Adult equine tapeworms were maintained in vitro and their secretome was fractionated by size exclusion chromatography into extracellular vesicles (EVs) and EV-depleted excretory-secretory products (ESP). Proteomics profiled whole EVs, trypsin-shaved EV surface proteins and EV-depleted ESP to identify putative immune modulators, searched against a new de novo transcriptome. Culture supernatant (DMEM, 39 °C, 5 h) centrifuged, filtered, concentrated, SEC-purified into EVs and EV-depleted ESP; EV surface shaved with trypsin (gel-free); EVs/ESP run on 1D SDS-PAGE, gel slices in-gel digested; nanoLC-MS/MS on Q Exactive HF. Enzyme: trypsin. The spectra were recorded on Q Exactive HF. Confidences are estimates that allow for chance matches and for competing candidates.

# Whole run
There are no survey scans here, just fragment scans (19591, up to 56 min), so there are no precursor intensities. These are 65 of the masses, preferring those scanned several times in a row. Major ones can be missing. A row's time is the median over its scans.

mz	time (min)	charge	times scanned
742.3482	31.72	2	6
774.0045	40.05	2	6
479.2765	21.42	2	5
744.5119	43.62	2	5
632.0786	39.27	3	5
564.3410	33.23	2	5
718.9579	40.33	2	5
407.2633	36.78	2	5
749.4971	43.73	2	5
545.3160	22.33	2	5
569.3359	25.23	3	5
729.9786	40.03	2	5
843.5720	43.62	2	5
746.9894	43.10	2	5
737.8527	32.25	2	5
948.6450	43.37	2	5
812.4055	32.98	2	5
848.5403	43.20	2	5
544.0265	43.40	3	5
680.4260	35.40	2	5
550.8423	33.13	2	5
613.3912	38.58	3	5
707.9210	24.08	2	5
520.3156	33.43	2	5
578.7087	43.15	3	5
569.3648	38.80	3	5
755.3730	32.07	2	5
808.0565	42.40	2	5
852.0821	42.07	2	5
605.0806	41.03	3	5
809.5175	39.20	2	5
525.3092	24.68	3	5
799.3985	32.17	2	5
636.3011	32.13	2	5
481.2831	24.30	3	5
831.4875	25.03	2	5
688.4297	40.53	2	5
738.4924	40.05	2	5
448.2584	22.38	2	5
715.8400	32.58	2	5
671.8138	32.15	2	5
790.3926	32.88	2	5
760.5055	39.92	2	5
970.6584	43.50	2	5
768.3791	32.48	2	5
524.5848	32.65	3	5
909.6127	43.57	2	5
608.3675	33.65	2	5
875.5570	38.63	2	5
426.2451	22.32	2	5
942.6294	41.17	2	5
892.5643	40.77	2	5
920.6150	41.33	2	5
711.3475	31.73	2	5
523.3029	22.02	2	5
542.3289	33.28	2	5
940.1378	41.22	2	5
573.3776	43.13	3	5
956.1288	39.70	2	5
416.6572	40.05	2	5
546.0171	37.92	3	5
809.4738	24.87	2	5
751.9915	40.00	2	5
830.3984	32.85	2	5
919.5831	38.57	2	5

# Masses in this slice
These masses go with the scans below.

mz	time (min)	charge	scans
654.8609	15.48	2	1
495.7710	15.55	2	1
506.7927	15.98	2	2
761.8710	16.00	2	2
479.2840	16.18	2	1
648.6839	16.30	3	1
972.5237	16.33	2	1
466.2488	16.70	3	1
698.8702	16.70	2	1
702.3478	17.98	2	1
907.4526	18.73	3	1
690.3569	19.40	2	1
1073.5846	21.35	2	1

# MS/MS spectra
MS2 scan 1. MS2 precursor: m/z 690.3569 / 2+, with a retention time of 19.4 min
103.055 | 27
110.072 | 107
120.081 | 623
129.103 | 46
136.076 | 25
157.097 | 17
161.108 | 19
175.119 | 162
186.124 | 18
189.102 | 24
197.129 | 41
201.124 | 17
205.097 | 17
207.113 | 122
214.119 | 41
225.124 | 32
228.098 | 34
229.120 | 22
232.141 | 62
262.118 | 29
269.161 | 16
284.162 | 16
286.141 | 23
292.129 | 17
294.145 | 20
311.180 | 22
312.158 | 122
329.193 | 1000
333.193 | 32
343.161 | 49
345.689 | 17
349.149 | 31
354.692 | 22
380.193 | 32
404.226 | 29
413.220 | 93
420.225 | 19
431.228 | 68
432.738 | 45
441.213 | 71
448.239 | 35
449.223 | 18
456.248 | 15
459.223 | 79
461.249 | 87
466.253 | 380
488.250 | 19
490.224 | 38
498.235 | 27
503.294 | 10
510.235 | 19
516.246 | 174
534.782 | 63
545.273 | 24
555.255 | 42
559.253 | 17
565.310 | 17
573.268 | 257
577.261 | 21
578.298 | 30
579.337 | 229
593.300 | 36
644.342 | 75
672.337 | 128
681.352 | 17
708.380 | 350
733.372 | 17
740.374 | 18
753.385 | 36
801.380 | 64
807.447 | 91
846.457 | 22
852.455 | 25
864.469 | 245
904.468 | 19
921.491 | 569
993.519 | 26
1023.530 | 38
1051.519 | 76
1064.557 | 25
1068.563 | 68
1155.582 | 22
Peak identities: 110.072 is imm. H, 120.081 is imm. F, 129.103 is int GV-CO, 157.097 is int GV, 175.119 is y1, 197.129 is a2, 201.124 is int LS, 205.097 is int FG, 207.113 is b2-H2O, 214.119 is int GGV, 225.124 is b2, 229.120 is int VE, 232.141 is y2, 262.118 is int FGG, 284.162 is a3, 286.141 is int GVE, 292.129 is int SFG, 294.145 is b3-H2O, 312.158 is b3, 329.193 is y3, 343.161 is int GGVE, 345.689 is y6-H2O 2+, 349.149 is int SFGG, 354.692 is y6 2+, 380.193 is int ELH, 404.226 is y7 2+, 431.228 is a4, 432.738 is y8 2+, 441.213 is b4-H2O, 448.239 is y4-H2O, 449.223 is y4-NH3, 459.223 is b4, 461.249 is y9 2+, 466.253 is y4, 488.250 is a5, 498.235 is b5-H2O, 516.246 is b5, 534.782 is y10 2+, 545.273 is a6, 555.255 is b6-H2O, 573.268 is b6, 578.298 is y11 2+, 579.337 is y5, 644.342 is a7, 672.337 is b7, 681.352 is prec-H2O 2+, 708.380 is y6, 801.380 is b8, 807.447 is y7, 846.457 is y8-H2O, 864.469 is y8, 904.468 is y9-NH3, 921.491 is y9, 1023.530 is a10, 1051.519 is b10, 1068.563 is y10, 1155.582 is y11
Candidates, best first:
1. [-17.0265]-QLSFGGVELHPGR: 99%

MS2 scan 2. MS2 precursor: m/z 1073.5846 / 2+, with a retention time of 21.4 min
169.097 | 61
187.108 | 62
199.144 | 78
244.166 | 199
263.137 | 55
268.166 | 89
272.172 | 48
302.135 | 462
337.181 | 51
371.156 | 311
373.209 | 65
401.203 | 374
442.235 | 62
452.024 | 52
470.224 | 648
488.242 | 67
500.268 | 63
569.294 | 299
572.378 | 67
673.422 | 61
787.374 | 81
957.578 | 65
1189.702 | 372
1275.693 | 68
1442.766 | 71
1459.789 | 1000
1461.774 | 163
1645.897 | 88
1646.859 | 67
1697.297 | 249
Peak identities: 169.097 is int VS-H2O, 187.108 is int VS, 199.144 is int VV, 302.135 is b3, 373.209 is a4, 401.203 is b4, 500.268 is b5, 569.294 is b6-H2O, 572.378 is y6, 673.422 is y7, 957.578 is y10, 1275.693 is y13, 1442.766 is y15-NH3, 1459.789 is y15, 1645.897 is y17
Candidates, best first:
1. SDVVVSVPSGNFGNLTAGLIAK via the M+1 peak: 90%

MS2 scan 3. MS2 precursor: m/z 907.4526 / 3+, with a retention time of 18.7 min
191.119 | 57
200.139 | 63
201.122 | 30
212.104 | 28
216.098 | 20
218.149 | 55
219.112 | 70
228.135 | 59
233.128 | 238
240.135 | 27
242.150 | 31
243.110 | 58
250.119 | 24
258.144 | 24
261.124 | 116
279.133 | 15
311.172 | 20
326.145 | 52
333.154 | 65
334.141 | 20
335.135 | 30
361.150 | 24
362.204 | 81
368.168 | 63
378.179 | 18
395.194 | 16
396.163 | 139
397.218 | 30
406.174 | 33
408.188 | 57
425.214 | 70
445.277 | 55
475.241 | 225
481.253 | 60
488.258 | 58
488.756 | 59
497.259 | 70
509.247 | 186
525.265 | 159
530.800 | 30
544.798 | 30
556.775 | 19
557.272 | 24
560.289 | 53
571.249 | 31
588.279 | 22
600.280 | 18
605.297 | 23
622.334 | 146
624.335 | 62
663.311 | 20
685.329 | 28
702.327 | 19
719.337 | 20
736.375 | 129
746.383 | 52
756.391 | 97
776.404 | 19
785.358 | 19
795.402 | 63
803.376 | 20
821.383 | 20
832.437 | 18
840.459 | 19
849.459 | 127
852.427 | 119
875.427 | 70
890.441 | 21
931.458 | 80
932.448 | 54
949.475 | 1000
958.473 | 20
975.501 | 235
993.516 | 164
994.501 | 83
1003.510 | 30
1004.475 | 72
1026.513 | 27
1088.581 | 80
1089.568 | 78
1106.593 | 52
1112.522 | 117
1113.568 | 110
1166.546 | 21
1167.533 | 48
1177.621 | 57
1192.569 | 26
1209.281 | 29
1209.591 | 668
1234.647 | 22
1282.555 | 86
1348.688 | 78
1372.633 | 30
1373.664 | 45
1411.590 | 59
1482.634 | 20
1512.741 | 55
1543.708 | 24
Peak identities: 200.139 is int IN-CO, 201.122 is int SI, 212.104 is int PGG, 216.098 is int GGT, 228.135 is int IN, 233.128 is int YP-CO, 240.135 is int LGS-H2O, 242.150 is int IAG, 243.110 is int AGN, 258.144 is int LGS, 261.124 is int YP, 326.145 is int PGGN, 335.135 is int GNY, 362.204 is y4, 368.168 is a4, 396.163 is b4, 406.174 is int AGNY, 425.214 is int PGGNV, 475.241 is y10 2+, 481.253 is a5, 488.258 is b10-H2O 2+, 488.756 is b10-NH3 2+, 497.259 is b10 2+, 509.247 is b5, 525.265 is y5, 544.798 is b11-H2O 2+, 556.775 is y11 2+, 557.272 is y11 2+ M+1, 588.279 is int PGGNVY, 605.297 is y12 2+, 622.334 is b6, 624.335 is y6, 719.337 is b7-NH3, 736.375 is b7, 756.391 is b15 2+, 795.402 is y8, 832.437 is b8-NH3, 849.459 is b8, 852.427 is y9, 931.458 is y10-H2O, 932.448 is y10-NH3, 949.475 is y10, 975.501 is b10-H2O, 993.516 is b10, 1088.581 is b11-H2O, 1089.568 is b11-NH3, 1106.593 is b11, 1112.522 is y11, 1177.621 is b12, 1192.569 is y12-NH3, 1209.591 is y12, 1234.647 is b13, 1348.688 is b14, 1372.633 is y13, 1543.708 is y15
Candidates, best first:
1. NSGHIINLGSIAGNYPYPGGNVYGGTK: 99%

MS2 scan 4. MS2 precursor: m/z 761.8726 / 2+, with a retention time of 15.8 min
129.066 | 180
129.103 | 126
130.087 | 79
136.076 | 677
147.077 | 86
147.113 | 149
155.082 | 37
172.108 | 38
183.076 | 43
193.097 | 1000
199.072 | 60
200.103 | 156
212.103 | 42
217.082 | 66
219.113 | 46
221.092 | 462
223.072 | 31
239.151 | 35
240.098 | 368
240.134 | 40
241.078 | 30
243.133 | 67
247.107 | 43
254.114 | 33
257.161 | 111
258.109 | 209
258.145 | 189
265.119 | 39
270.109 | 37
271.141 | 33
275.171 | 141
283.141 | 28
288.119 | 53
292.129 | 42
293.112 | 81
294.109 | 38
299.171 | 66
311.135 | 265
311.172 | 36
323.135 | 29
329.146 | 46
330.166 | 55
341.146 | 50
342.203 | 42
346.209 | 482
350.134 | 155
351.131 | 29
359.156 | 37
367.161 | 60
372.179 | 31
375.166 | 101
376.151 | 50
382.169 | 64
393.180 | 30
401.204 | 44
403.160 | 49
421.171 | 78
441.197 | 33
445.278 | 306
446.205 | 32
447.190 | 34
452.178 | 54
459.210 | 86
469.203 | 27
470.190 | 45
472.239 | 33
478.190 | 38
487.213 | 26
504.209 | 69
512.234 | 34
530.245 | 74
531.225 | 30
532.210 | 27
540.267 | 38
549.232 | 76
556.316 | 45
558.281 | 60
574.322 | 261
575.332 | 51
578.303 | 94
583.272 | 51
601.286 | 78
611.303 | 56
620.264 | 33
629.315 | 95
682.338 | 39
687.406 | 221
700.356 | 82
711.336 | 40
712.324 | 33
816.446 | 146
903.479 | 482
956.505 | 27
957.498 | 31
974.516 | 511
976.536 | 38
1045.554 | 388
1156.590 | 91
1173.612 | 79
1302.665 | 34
Peak identities: 129.103 is y1-H2O, 130.087 is y1-NH3, 136.076 is imm. Y, 147.113 is y1, 172.108 is int QA-CO, 193.097 is a2, 199.072 is int SE-H2O, 200.103 is int QA, 217.082 is int SE, 221.092 is b2, 240.098 is int EQ-H2O, 243.133 is int EI, 257.161 is y2-H2O, 258.109 is int EQ, 258.145 is y2-NH3, 265.119 is int YE-CO, 270.109 is int ASE-H2O, 271.141 is int QAA, 275.171 is y2, 288.119 is int ASE, 293.112 is int YE, 299.171 is int VAQ, 311.135 is int EQA-H2O, 329.146 is int EQA, 330.166 is int SEI, 342.203 is int IEV, 346.209 is y3, 350.134 is b3, 359.156 is int AASE, 372.179 is int EIE, 401.204 is int ASEI, 403.160 is int YEQ-H2O, 421.171 is int YEQ, 445.278 is y4, 459.210 is int SEIE, 478.190 is b4, 531.225 is b5-H2O, 532.210 is b5-NH3, 549.232 is b5, 574.322 is y5, 578.303 is y11-H2O 2+, 620.264 is b6, 687.406 is y6, 816.446 is y7, 903.479 is y8, 956.505 is y9-H2O, 957.498 is y9-NH3, 974.516 is y9, 1045.554 is y10, 1156.590 is y11-NH3, 1173.612 is y11, 1302.665 is y12
Candidates, best first:
1. GYEQAASEIEVAQK: 99%

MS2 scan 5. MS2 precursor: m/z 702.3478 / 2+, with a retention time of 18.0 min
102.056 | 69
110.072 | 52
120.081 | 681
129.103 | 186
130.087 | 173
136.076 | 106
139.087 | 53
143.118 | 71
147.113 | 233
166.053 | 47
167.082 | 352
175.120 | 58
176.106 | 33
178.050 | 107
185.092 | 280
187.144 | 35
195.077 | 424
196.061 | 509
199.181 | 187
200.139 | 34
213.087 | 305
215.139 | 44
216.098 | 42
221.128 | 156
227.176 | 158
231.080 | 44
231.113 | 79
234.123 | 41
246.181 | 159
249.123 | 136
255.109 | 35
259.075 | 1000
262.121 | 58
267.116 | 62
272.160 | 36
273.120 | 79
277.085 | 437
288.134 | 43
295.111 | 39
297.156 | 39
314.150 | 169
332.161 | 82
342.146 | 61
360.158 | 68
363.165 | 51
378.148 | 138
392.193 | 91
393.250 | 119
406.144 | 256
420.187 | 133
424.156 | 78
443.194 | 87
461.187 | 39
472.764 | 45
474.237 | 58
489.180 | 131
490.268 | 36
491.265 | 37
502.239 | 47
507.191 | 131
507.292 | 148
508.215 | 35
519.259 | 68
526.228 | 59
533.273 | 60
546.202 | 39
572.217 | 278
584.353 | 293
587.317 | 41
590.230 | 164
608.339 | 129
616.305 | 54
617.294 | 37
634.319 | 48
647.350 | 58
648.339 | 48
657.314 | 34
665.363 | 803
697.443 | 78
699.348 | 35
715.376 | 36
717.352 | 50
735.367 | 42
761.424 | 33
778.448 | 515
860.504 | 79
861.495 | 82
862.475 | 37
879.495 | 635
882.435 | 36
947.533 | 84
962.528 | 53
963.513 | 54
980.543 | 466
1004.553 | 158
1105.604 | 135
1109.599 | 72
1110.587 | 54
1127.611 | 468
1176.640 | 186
Peak identities: 102.056 is a1, 120.081 is imm. F, 129.103 is y1-H2O, 130.087 is y1-NH3, 147.113 is y1, 187.144 is int TL-CO, 213.087 is b2-CH4SO, 215.139 is int TL, 216.098 is int TN, 221.128 is int FT-CO, 231.113 is int FT-H2O, 234.123 is int NF-CO, 246.181 is y2, 249.123 is int FT, 255.109 is int GTN-H2O, 259.075 is b2-H2O, 262.121 is int NF, 267.116 is int M[+15.9949]F-CO, 272.160 is int TLG, 273.120 is int GTN, 277.085 is b2, 295.111 is int M[+15.9949]F, 360.158 is b3-CH4SO, 363.165 is int TNF, 393.250 is y3, 406.144 is b3-H2O, 420.187 is int GTNF, 424.156 is b3, 490.268 is y4-NH3, 507.191 is b4-H2O, 507.292 is y4, 608.339 is y5, 647.350 is y6-H2O, 648.339 is y6-NH3, 665.363 is y6, 761.424 is y7-NH3, 778.448 is y7, 862.475 is y8-NH3, 879.495 is y8, 962.528 is y9-H2O, 963.513 is y9-NH3, 980.543 is y9, 1109.599 is y10-H2O, 1110.587 is y10-NH3, 1127.611 is y10
Candidates, best first:
1. EM[+15.9949]FTTLGTNFVK: 99%

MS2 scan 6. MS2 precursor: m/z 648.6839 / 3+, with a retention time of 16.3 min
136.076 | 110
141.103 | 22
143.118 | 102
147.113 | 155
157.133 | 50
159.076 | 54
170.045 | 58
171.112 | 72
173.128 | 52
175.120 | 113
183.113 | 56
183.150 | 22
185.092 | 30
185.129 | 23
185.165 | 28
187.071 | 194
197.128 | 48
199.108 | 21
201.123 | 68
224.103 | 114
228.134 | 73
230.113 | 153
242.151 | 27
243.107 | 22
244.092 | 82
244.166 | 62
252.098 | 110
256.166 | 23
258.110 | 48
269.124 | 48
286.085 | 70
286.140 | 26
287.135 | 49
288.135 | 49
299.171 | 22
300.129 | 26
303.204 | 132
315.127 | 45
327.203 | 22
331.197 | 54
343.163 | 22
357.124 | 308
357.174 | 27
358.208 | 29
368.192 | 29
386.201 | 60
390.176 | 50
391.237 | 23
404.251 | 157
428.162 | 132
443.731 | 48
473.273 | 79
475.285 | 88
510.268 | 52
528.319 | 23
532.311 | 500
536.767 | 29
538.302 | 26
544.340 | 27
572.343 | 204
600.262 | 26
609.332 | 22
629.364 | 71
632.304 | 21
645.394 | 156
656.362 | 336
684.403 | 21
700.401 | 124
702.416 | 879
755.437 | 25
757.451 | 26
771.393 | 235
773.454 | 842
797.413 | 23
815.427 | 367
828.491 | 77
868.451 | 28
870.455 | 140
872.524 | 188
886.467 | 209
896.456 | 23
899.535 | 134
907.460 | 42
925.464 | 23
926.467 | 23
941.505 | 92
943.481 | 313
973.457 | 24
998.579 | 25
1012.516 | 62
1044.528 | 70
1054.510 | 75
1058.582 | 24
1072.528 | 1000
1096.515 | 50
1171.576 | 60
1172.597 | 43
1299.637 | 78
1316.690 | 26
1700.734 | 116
Peak identities: 143.118 is int VA-CO, 147.113 is y1, 159.076 is int TG, 171.112 is int VA, 173.128 is int SL-CO, 183.113 is int SL-H2O, 187.071 is int AD, 201.123 is int SL, 228.134 is b5-H2O 2+, 230.113 is int GAT, 242.151 is int AGI, 244.092 is int GAD, 258.110 is int ADA, 286.140 is int GEV, 287.135 is int GATG, 299.171 is int AGIG, 303.204 is y3, 343.163 is b4-NH3, 404.251 is y4, 443.731 is b10 2+, 473.273 is b5, 475.285 is y5, 532.311 is y6, 536.767 is b12 2+, 572.343 is b6, 629.364 is b7, 645.394 is y7, 684.403 is y8-H2O, 700.401 is b8, 702.416 is y8, 755.437 is y9-H2O, 773.454 is y9, 797.413 is b9-H2O, 815.427 is b9, 868.451 is b10-H2O, 872.524 is y10, 886.467 is b10, 926.467 is b11-NH3, 943.481 is b11, 1044.528 is a12, 1054.510 is b12-H2O, 1058.582 is y12, 1072.528 is b12
Candidates, best first:
1. KGSSLVGADAGEVAGIGATGVK: 99%

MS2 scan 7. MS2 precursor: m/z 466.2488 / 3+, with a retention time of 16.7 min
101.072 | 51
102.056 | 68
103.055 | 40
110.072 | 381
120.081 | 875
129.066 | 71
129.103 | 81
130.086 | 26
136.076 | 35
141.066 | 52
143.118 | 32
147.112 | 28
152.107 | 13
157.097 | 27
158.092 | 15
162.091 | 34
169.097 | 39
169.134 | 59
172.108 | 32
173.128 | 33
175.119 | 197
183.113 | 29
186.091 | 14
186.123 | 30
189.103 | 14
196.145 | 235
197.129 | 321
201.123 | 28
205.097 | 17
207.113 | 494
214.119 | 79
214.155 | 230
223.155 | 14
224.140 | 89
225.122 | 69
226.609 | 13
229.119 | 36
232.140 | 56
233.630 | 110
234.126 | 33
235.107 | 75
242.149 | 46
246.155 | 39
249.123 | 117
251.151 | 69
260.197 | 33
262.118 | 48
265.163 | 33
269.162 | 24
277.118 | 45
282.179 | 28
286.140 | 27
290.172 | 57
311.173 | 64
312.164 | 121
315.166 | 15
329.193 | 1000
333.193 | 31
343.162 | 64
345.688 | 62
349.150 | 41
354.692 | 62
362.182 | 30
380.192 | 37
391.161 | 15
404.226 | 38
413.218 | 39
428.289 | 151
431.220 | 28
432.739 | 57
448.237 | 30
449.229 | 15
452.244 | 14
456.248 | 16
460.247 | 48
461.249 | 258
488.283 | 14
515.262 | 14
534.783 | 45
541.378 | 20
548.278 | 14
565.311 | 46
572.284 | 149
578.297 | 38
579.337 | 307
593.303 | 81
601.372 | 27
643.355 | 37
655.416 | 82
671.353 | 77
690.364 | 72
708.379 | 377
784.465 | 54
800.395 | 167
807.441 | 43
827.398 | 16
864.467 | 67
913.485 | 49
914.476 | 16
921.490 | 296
Against scan 1, the neutral mass is about 17.03 Da heavier. Recurring here: that scan's y6 2+, y7, y7 2+, y8, y8 2+, y9, y9 2+ and y11 2+. Shifted by that mass: scan 1's b2 to 242.149.
Peak identities: 101.072 is a1, 102.056 is imm. E, 110.072 is imm. H, 120.081 is imm. F, 129.103 is int GV-CO, 157.097 is int GV, 158.092 is y1-NH3, 173.128 is int LS-CO, 175.119 is y1, 183.113 is int LS-H2O, 201.123 is int LS, 205.097 is int FG, 207.113 is int SF-CO, 214.119 is int GGV, 214.155 is a2, 223.155 is int LH-CO, 224.140 is b2-H2O, 225.122 is b2-NH3, 229.119 is int VE, 232.140 is y2, 233.630 is y4 2+, 235.107 is int SF, 242.149 is b2, 251.151 is int LH, 262.118 is int FGG, 286.140 is int GVE, 290.172 is y5 2+, 311.173 is b3-H2O, 312.164 is y3-NH3, 329.193 is y3, 343.162 is int GGVE, 345.688 is y6-H2O 2+, 349.150 is int SFGG, 354.692 is y6 2+, 362.182 is int ELH-H2O, 380.192 is int ELH, 404.226 is y7 2+, 432.739 is y8 2+, 449.229 is y4-NH3, 452.244 is y9-H2O 2+, 460.247 is prec-H2O 3+, 461.249 is y9 2+, 515.262 is b5-H2O, 534.783 is b10 2+, 572.284 is b6-H2O, 578.297 is y11 2+, 579.337 is y5, 671.353 is b7-H2O, 690.364 is y6-H2O, 708.379 is y6, 800.395 is b8-H2O, 807.441 is y7, 864.467 is y8, 913.485 is b9-H2O, 921.490 is y9
Candidates, best first:
1. QLSFGGVELHPGR: 99%

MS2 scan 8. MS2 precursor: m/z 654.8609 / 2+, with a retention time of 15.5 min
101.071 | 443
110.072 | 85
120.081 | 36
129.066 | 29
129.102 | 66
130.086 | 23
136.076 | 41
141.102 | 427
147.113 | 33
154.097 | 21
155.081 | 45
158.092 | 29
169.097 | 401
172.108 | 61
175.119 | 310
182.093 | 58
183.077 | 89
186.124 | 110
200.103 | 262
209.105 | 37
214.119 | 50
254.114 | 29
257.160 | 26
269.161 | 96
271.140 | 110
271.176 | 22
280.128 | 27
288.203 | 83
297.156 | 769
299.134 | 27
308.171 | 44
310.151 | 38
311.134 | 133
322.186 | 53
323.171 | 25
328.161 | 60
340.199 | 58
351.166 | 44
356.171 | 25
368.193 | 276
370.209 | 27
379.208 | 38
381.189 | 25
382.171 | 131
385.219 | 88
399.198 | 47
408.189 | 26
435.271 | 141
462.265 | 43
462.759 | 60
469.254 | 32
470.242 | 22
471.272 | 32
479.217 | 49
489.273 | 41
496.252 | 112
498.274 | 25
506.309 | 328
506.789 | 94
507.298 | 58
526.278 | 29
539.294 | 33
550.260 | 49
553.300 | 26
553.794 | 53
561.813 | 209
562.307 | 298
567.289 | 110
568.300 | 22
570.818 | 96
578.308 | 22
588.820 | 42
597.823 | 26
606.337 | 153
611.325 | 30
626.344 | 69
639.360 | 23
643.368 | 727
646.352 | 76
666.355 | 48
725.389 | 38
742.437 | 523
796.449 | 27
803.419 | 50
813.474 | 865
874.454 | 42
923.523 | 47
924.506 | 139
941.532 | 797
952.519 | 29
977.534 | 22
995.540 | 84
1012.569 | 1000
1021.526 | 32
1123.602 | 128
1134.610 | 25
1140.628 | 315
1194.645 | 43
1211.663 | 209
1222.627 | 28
Peak identities: 101.071 is imm. Q, 110.072 is imm. H, 120.081 is imm. F, 141.102 is a2, 158.092 is y1-NH3, 169.097 is b2, 172.108 is int AQ-CO, 175.119 is y1, 200.103 is int AQ, 209.105 is int HA, 269.161 is a3, 271.140 is int AQA, 271.176 is y2-NH3, 280.128 is b3-NH3, 288.203 is y2, 297.156 is b3, 308.171 is int AVH, 328.161 is int QAQ, 340.199 is a4, 351.166 is b4-NH3, 356.171 is int HAF, 368.193 is b4, 370.209 is int AQAV, 379.208 is int AVHA, 399.198 is int AQAQ, 435.271 is y3, 462.759 is y8-NH3 2+, 469.254 is int HAFI, 471.272 is y8 2+, 496.252 is b5, 498.274 is y9-NH3 2+, 506.309 is y4, 506.789 is y9 2+, 539.294 is a6, 550.260 is b6-NH3, 562.307 is y10-NH3 2+, 567.289 is b6, 570.818 is y10 2+, 597.823 is y11-NH3 2+, 606.337 is y11 2+, 626.344 is y5-NH3, 643.368 is y5, 646.352 is prec-NH3 2+, 666.355 is b7, 742.437 is y6, 796.449 is y7-NH3, 803.419 is b8, 813.474 is y7, 874.454 is b9, 924.506 is y8-NH3, 941.532 is y8, 995.540 is y9-NH3, 1012.569 is y9, 1021.526 is b10, 1123.602 is y10-NH3, 1134.610 is b11, 1140.628 is y10, 1194.645 is y11-NH3, 1211.663 is y11
Candidates, best first:
1. PAQAQAVHAFIR: 99%

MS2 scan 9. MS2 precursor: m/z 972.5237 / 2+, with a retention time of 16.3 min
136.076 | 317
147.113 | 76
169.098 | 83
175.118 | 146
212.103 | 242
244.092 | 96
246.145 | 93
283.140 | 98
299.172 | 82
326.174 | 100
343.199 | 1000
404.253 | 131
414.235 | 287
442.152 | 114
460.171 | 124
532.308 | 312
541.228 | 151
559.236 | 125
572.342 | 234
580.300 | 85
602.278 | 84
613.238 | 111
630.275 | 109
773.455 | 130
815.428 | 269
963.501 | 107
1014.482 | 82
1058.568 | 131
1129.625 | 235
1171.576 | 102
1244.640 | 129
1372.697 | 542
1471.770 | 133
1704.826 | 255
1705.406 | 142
Same neutral mass as scan 6, at another charge and at about the same time. The peaks in common include scan 6's b6, b9, y1, y4, y6, y9 and y12.
Peak identities: 147.113 is y1, 169.098 is b2-NH3, 244.092 is int GAD, 299.172 is int AGIG, 343.199 is int IGAT, 404.253 is y4, 532.308 is y6, 572.342 is b6, 773.455 is y9, 815.428 is b9, 963.501 is prec-H2O 2+, 1058.568 is y12, 1129.625 is y13, 1171.576 is b13, 1244.640 is y14, 1372.697 is y16, 1471.770 is y17
Candidates, best first:
1. KGSSLVGADAGEVAGIGATGVK: 90%

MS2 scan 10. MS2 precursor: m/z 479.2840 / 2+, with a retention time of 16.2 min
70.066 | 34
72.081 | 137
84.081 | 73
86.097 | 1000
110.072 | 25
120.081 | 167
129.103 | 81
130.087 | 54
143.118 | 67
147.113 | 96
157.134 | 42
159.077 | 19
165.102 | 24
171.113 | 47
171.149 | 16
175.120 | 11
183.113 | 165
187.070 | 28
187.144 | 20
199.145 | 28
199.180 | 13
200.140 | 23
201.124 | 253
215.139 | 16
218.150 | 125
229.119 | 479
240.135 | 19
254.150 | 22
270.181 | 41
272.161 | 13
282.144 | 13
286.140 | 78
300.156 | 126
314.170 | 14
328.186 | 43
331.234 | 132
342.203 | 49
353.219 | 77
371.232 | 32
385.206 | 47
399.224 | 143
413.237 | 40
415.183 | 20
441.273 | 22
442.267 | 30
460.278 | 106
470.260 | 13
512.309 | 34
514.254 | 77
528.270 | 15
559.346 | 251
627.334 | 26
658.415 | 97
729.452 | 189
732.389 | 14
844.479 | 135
Peak identities: 72.081 is imm. V, 84.081 is imm. K-NH3, 86.097 is imm. L/I, 129.103 is y1-H2O, 130.087 is y1-NH3, 143.118 is int AV-CO, 147.113 is y1, 159.077 is int DA-CO, 171.113 is int AV, 171.149 is int VV-CO, 187.070 is int DA, 199.145 is int VV, 200.140 is y2-H2O, 201.124 is a2, 218.150 is y2, 229.119 is b2, 270.181 is int AVV, 272.161 is a3, 282.144 is b3-H2O, 286.140 is int DAV, 300.156 is b3, 314.170 is int ELA, 328.186 is int VVE, 331.234 is y3, 342.203 is int VEL, 371.232 is a4, 385.206 is int DAVV, 399.224 is b4, 413.237 is int VELA, 441.273 is int VVEL, 442.267 is y4-H2O, 460.278 is y4, 559.346 is y5, 627.334 is b6, 658.415 is y6, 729.452 is y7, 844.479 is y8
Candidates, best first:
1. IDAVVELAK: 99%

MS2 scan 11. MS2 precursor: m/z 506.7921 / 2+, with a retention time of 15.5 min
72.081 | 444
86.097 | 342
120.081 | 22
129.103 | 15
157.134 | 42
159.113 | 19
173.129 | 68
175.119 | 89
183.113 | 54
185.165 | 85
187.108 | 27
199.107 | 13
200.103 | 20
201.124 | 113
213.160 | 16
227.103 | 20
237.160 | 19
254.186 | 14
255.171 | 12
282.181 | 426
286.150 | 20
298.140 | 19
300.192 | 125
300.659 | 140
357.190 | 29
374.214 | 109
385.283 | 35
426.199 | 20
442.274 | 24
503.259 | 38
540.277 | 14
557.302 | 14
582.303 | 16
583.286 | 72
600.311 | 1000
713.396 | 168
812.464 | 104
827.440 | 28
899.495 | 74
Peak identities: 72.081 is imm. V, 86.097 is imm. L/I, 159.113 is int SV-CO, 173.129 is a2, 175.119 is y1, 183.113 is b2-H2O, 185.165 is int VI-CO, 187.108 is int SV, 199.107 is int PE-CO, 200.103 is int AQ, 201.124 is b2, 213.160 is int VI, 227.103 is int PE, 282.181 is b3-H2O, 286.150 is y2-NH3, 298.140 is int PEA, 300.192 is b3, 300.659 is y5 2+, 357.190 is y3-NH3, 374.214 is y3, 426.199 is int PEAQ, 503.259 is y4, 582.303 is y5-H2O, 583.286 is y5-NH3, 600.311 is y5, 713.396 is y6, 812.464 is y7, 899.495 is y8
Candidates, best first:
1. LSVIPEAQR: 99%

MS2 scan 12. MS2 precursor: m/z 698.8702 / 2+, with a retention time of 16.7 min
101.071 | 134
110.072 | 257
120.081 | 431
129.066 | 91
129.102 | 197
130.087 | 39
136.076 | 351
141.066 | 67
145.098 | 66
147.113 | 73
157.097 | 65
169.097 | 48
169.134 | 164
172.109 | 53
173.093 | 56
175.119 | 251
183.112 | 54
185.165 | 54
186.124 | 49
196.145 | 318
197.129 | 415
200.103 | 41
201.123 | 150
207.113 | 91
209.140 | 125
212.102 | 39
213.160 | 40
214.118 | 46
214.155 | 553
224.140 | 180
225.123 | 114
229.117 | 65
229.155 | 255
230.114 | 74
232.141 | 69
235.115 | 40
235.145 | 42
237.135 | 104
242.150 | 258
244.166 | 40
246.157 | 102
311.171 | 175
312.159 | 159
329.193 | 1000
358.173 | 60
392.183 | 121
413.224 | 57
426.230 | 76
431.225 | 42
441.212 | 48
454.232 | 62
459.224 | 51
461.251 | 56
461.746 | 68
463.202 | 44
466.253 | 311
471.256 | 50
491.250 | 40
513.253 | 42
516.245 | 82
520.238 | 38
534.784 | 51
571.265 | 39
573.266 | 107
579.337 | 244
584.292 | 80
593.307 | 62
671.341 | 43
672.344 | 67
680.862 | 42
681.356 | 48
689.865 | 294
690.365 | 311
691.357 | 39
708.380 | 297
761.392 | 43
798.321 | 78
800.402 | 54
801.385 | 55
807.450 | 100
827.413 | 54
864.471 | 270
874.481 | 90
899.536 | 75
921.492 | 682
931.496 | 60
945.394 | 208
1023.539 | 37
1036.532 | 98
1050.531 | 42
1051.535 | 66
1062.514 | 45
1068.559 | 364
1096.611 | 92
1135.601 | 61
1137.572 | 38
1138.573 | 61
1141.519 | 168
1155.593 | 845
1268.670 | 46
The same neutral mass as scan 7, in a different charge state and at about the same time. Shared peaks include that scan's y2, y3, y5, y6, y7, y8, y9 and y9 2+.
Peak identities: 101.071 is a1, 110.072 is imm. H, 120.081 is imm. F, 129.102 is int GV-CO, 157.097 is int GV, 175.119 is y1, 183.112 is int LS-H2O, 201.123 is int LS, 214.118 is int GGV, 214.155 is a2, 224.140 is b2-H2O, 225.123 is b2-NH3, 229.117 is int VE, 232.141 is y2, 242.150 is b2, 311.171 is b3-H2O, 312.159 is b3-NH3, 329.193 is y3, 459.224 is b4-NH3, 461.251 is y9 2+, 466.253 is y4, 516.245 is b5-NH3, 534.784 is b10 2+, 573.266 is b6-NH3, 579.337 is y5, 689.865 is prec-H2O 2+, 690.365 is prec-H2O 2+ M+1, 691.357 is y6-NH3, 708.380 is y6, 800.402 is b8-H2O, 801.385 is b8-NH3, 807.450 is y7, 864.471 is y8, 921.492 is y9, 931.496 is b9, 1050.531 is b10-H2O, 1068.559 is b10, 1137.572 is y11-H2O, 1138.573 is y11-NH3, 1155.593 is y11, 1268.670 is y12
Candidates, best first:
1. QLSFGGVELHPGR: 99%

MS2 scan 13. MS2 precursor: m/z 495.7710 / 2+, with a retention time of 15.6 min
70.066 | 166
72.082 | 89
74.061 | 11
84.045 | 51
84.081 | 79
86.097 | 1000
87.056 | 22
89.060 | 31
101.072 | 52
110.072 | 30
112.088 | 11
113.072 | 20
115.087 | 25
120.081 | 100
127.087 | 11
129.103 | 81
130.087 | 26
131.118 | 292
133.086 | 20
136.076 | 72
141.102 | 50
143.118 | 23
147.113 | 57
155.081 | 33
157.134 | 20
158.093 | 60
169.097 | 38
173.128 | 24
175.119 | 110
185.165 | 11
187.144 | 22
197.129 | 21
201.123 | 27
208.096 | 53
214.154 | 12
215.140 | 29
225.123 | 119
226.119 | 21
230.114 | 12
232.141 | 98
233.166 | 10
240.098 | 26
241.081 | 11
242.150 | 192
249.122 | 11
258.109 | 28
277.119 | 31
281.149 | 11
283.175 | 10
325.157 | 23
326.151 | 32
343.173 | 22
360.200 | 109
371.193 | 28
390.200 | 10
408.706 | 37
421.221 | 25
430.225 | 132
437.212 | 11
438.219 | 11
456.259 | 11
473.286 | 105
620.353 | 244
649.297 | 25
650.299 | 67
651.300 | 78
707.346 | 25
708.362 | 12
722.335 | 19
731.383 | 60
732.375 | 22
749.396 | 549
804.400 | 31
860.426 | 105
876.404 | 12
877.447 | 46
Peak identities: 84.045 is imm. E-H2O, 86.097 is imm. L/I, 101.072 is imm. Q, 112.088 is imm. R-NH3, 120.081 is imm. F, 158.093 is y1-NH3, 175.119 is y1, 214.154 is a2, 225.123 is b2-NH3, 230.114 is int QE-CO, 232.141 is y2, 240.098 is int QE-H2O, 242.150 is b2, 249.122 is int EF-CO, 258.109 is int QE, 277.119 is int EF, 343.173 is y3-NH3, 360.200 is y3, 371.193 is b3, 390.200 is int EFL, 430.225 is y7-H2O 2+, 456.259 is y4-NH3, 473.286 is y4, 620.353 is y5, 731.383 is y6-H2O, 732.375 is y6-NH3, 749.396 is y6, 860.426 is y7-NH3, 877.447 is y7
Candidates, best first:
1. LQEFLQGR: 99%

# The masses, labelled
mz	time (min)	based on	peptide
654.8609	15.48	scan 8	PAQAQAVHAFIR
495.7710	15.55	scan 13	LQEFLQGR
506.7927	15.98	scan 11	LSVIPEAQR
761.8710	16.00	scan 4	GYEQAASEIEVAQK
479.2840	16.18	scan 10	IDAVVELAK
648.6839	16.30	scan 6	KGSSLVGADAGEVAGIGATGVK
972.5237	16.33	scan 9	KGSSLVGADAGEVAGIGATGVK
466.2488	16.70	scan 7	QLSFGGVELHPGR
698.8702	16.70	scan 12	QLSFGGVELHPGR
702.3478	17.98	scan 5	EM[+15.9949]FTTLGTNFVK
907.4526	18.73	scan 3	NSGHIINLGSIAGNYPYPGGNVYGGTK
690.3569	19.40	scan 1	[-17.0265]-QLSFGGVELHPGR
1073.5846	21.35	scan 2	SDVVVSVPSGNFGNLTAGLIAK via the M+1 peak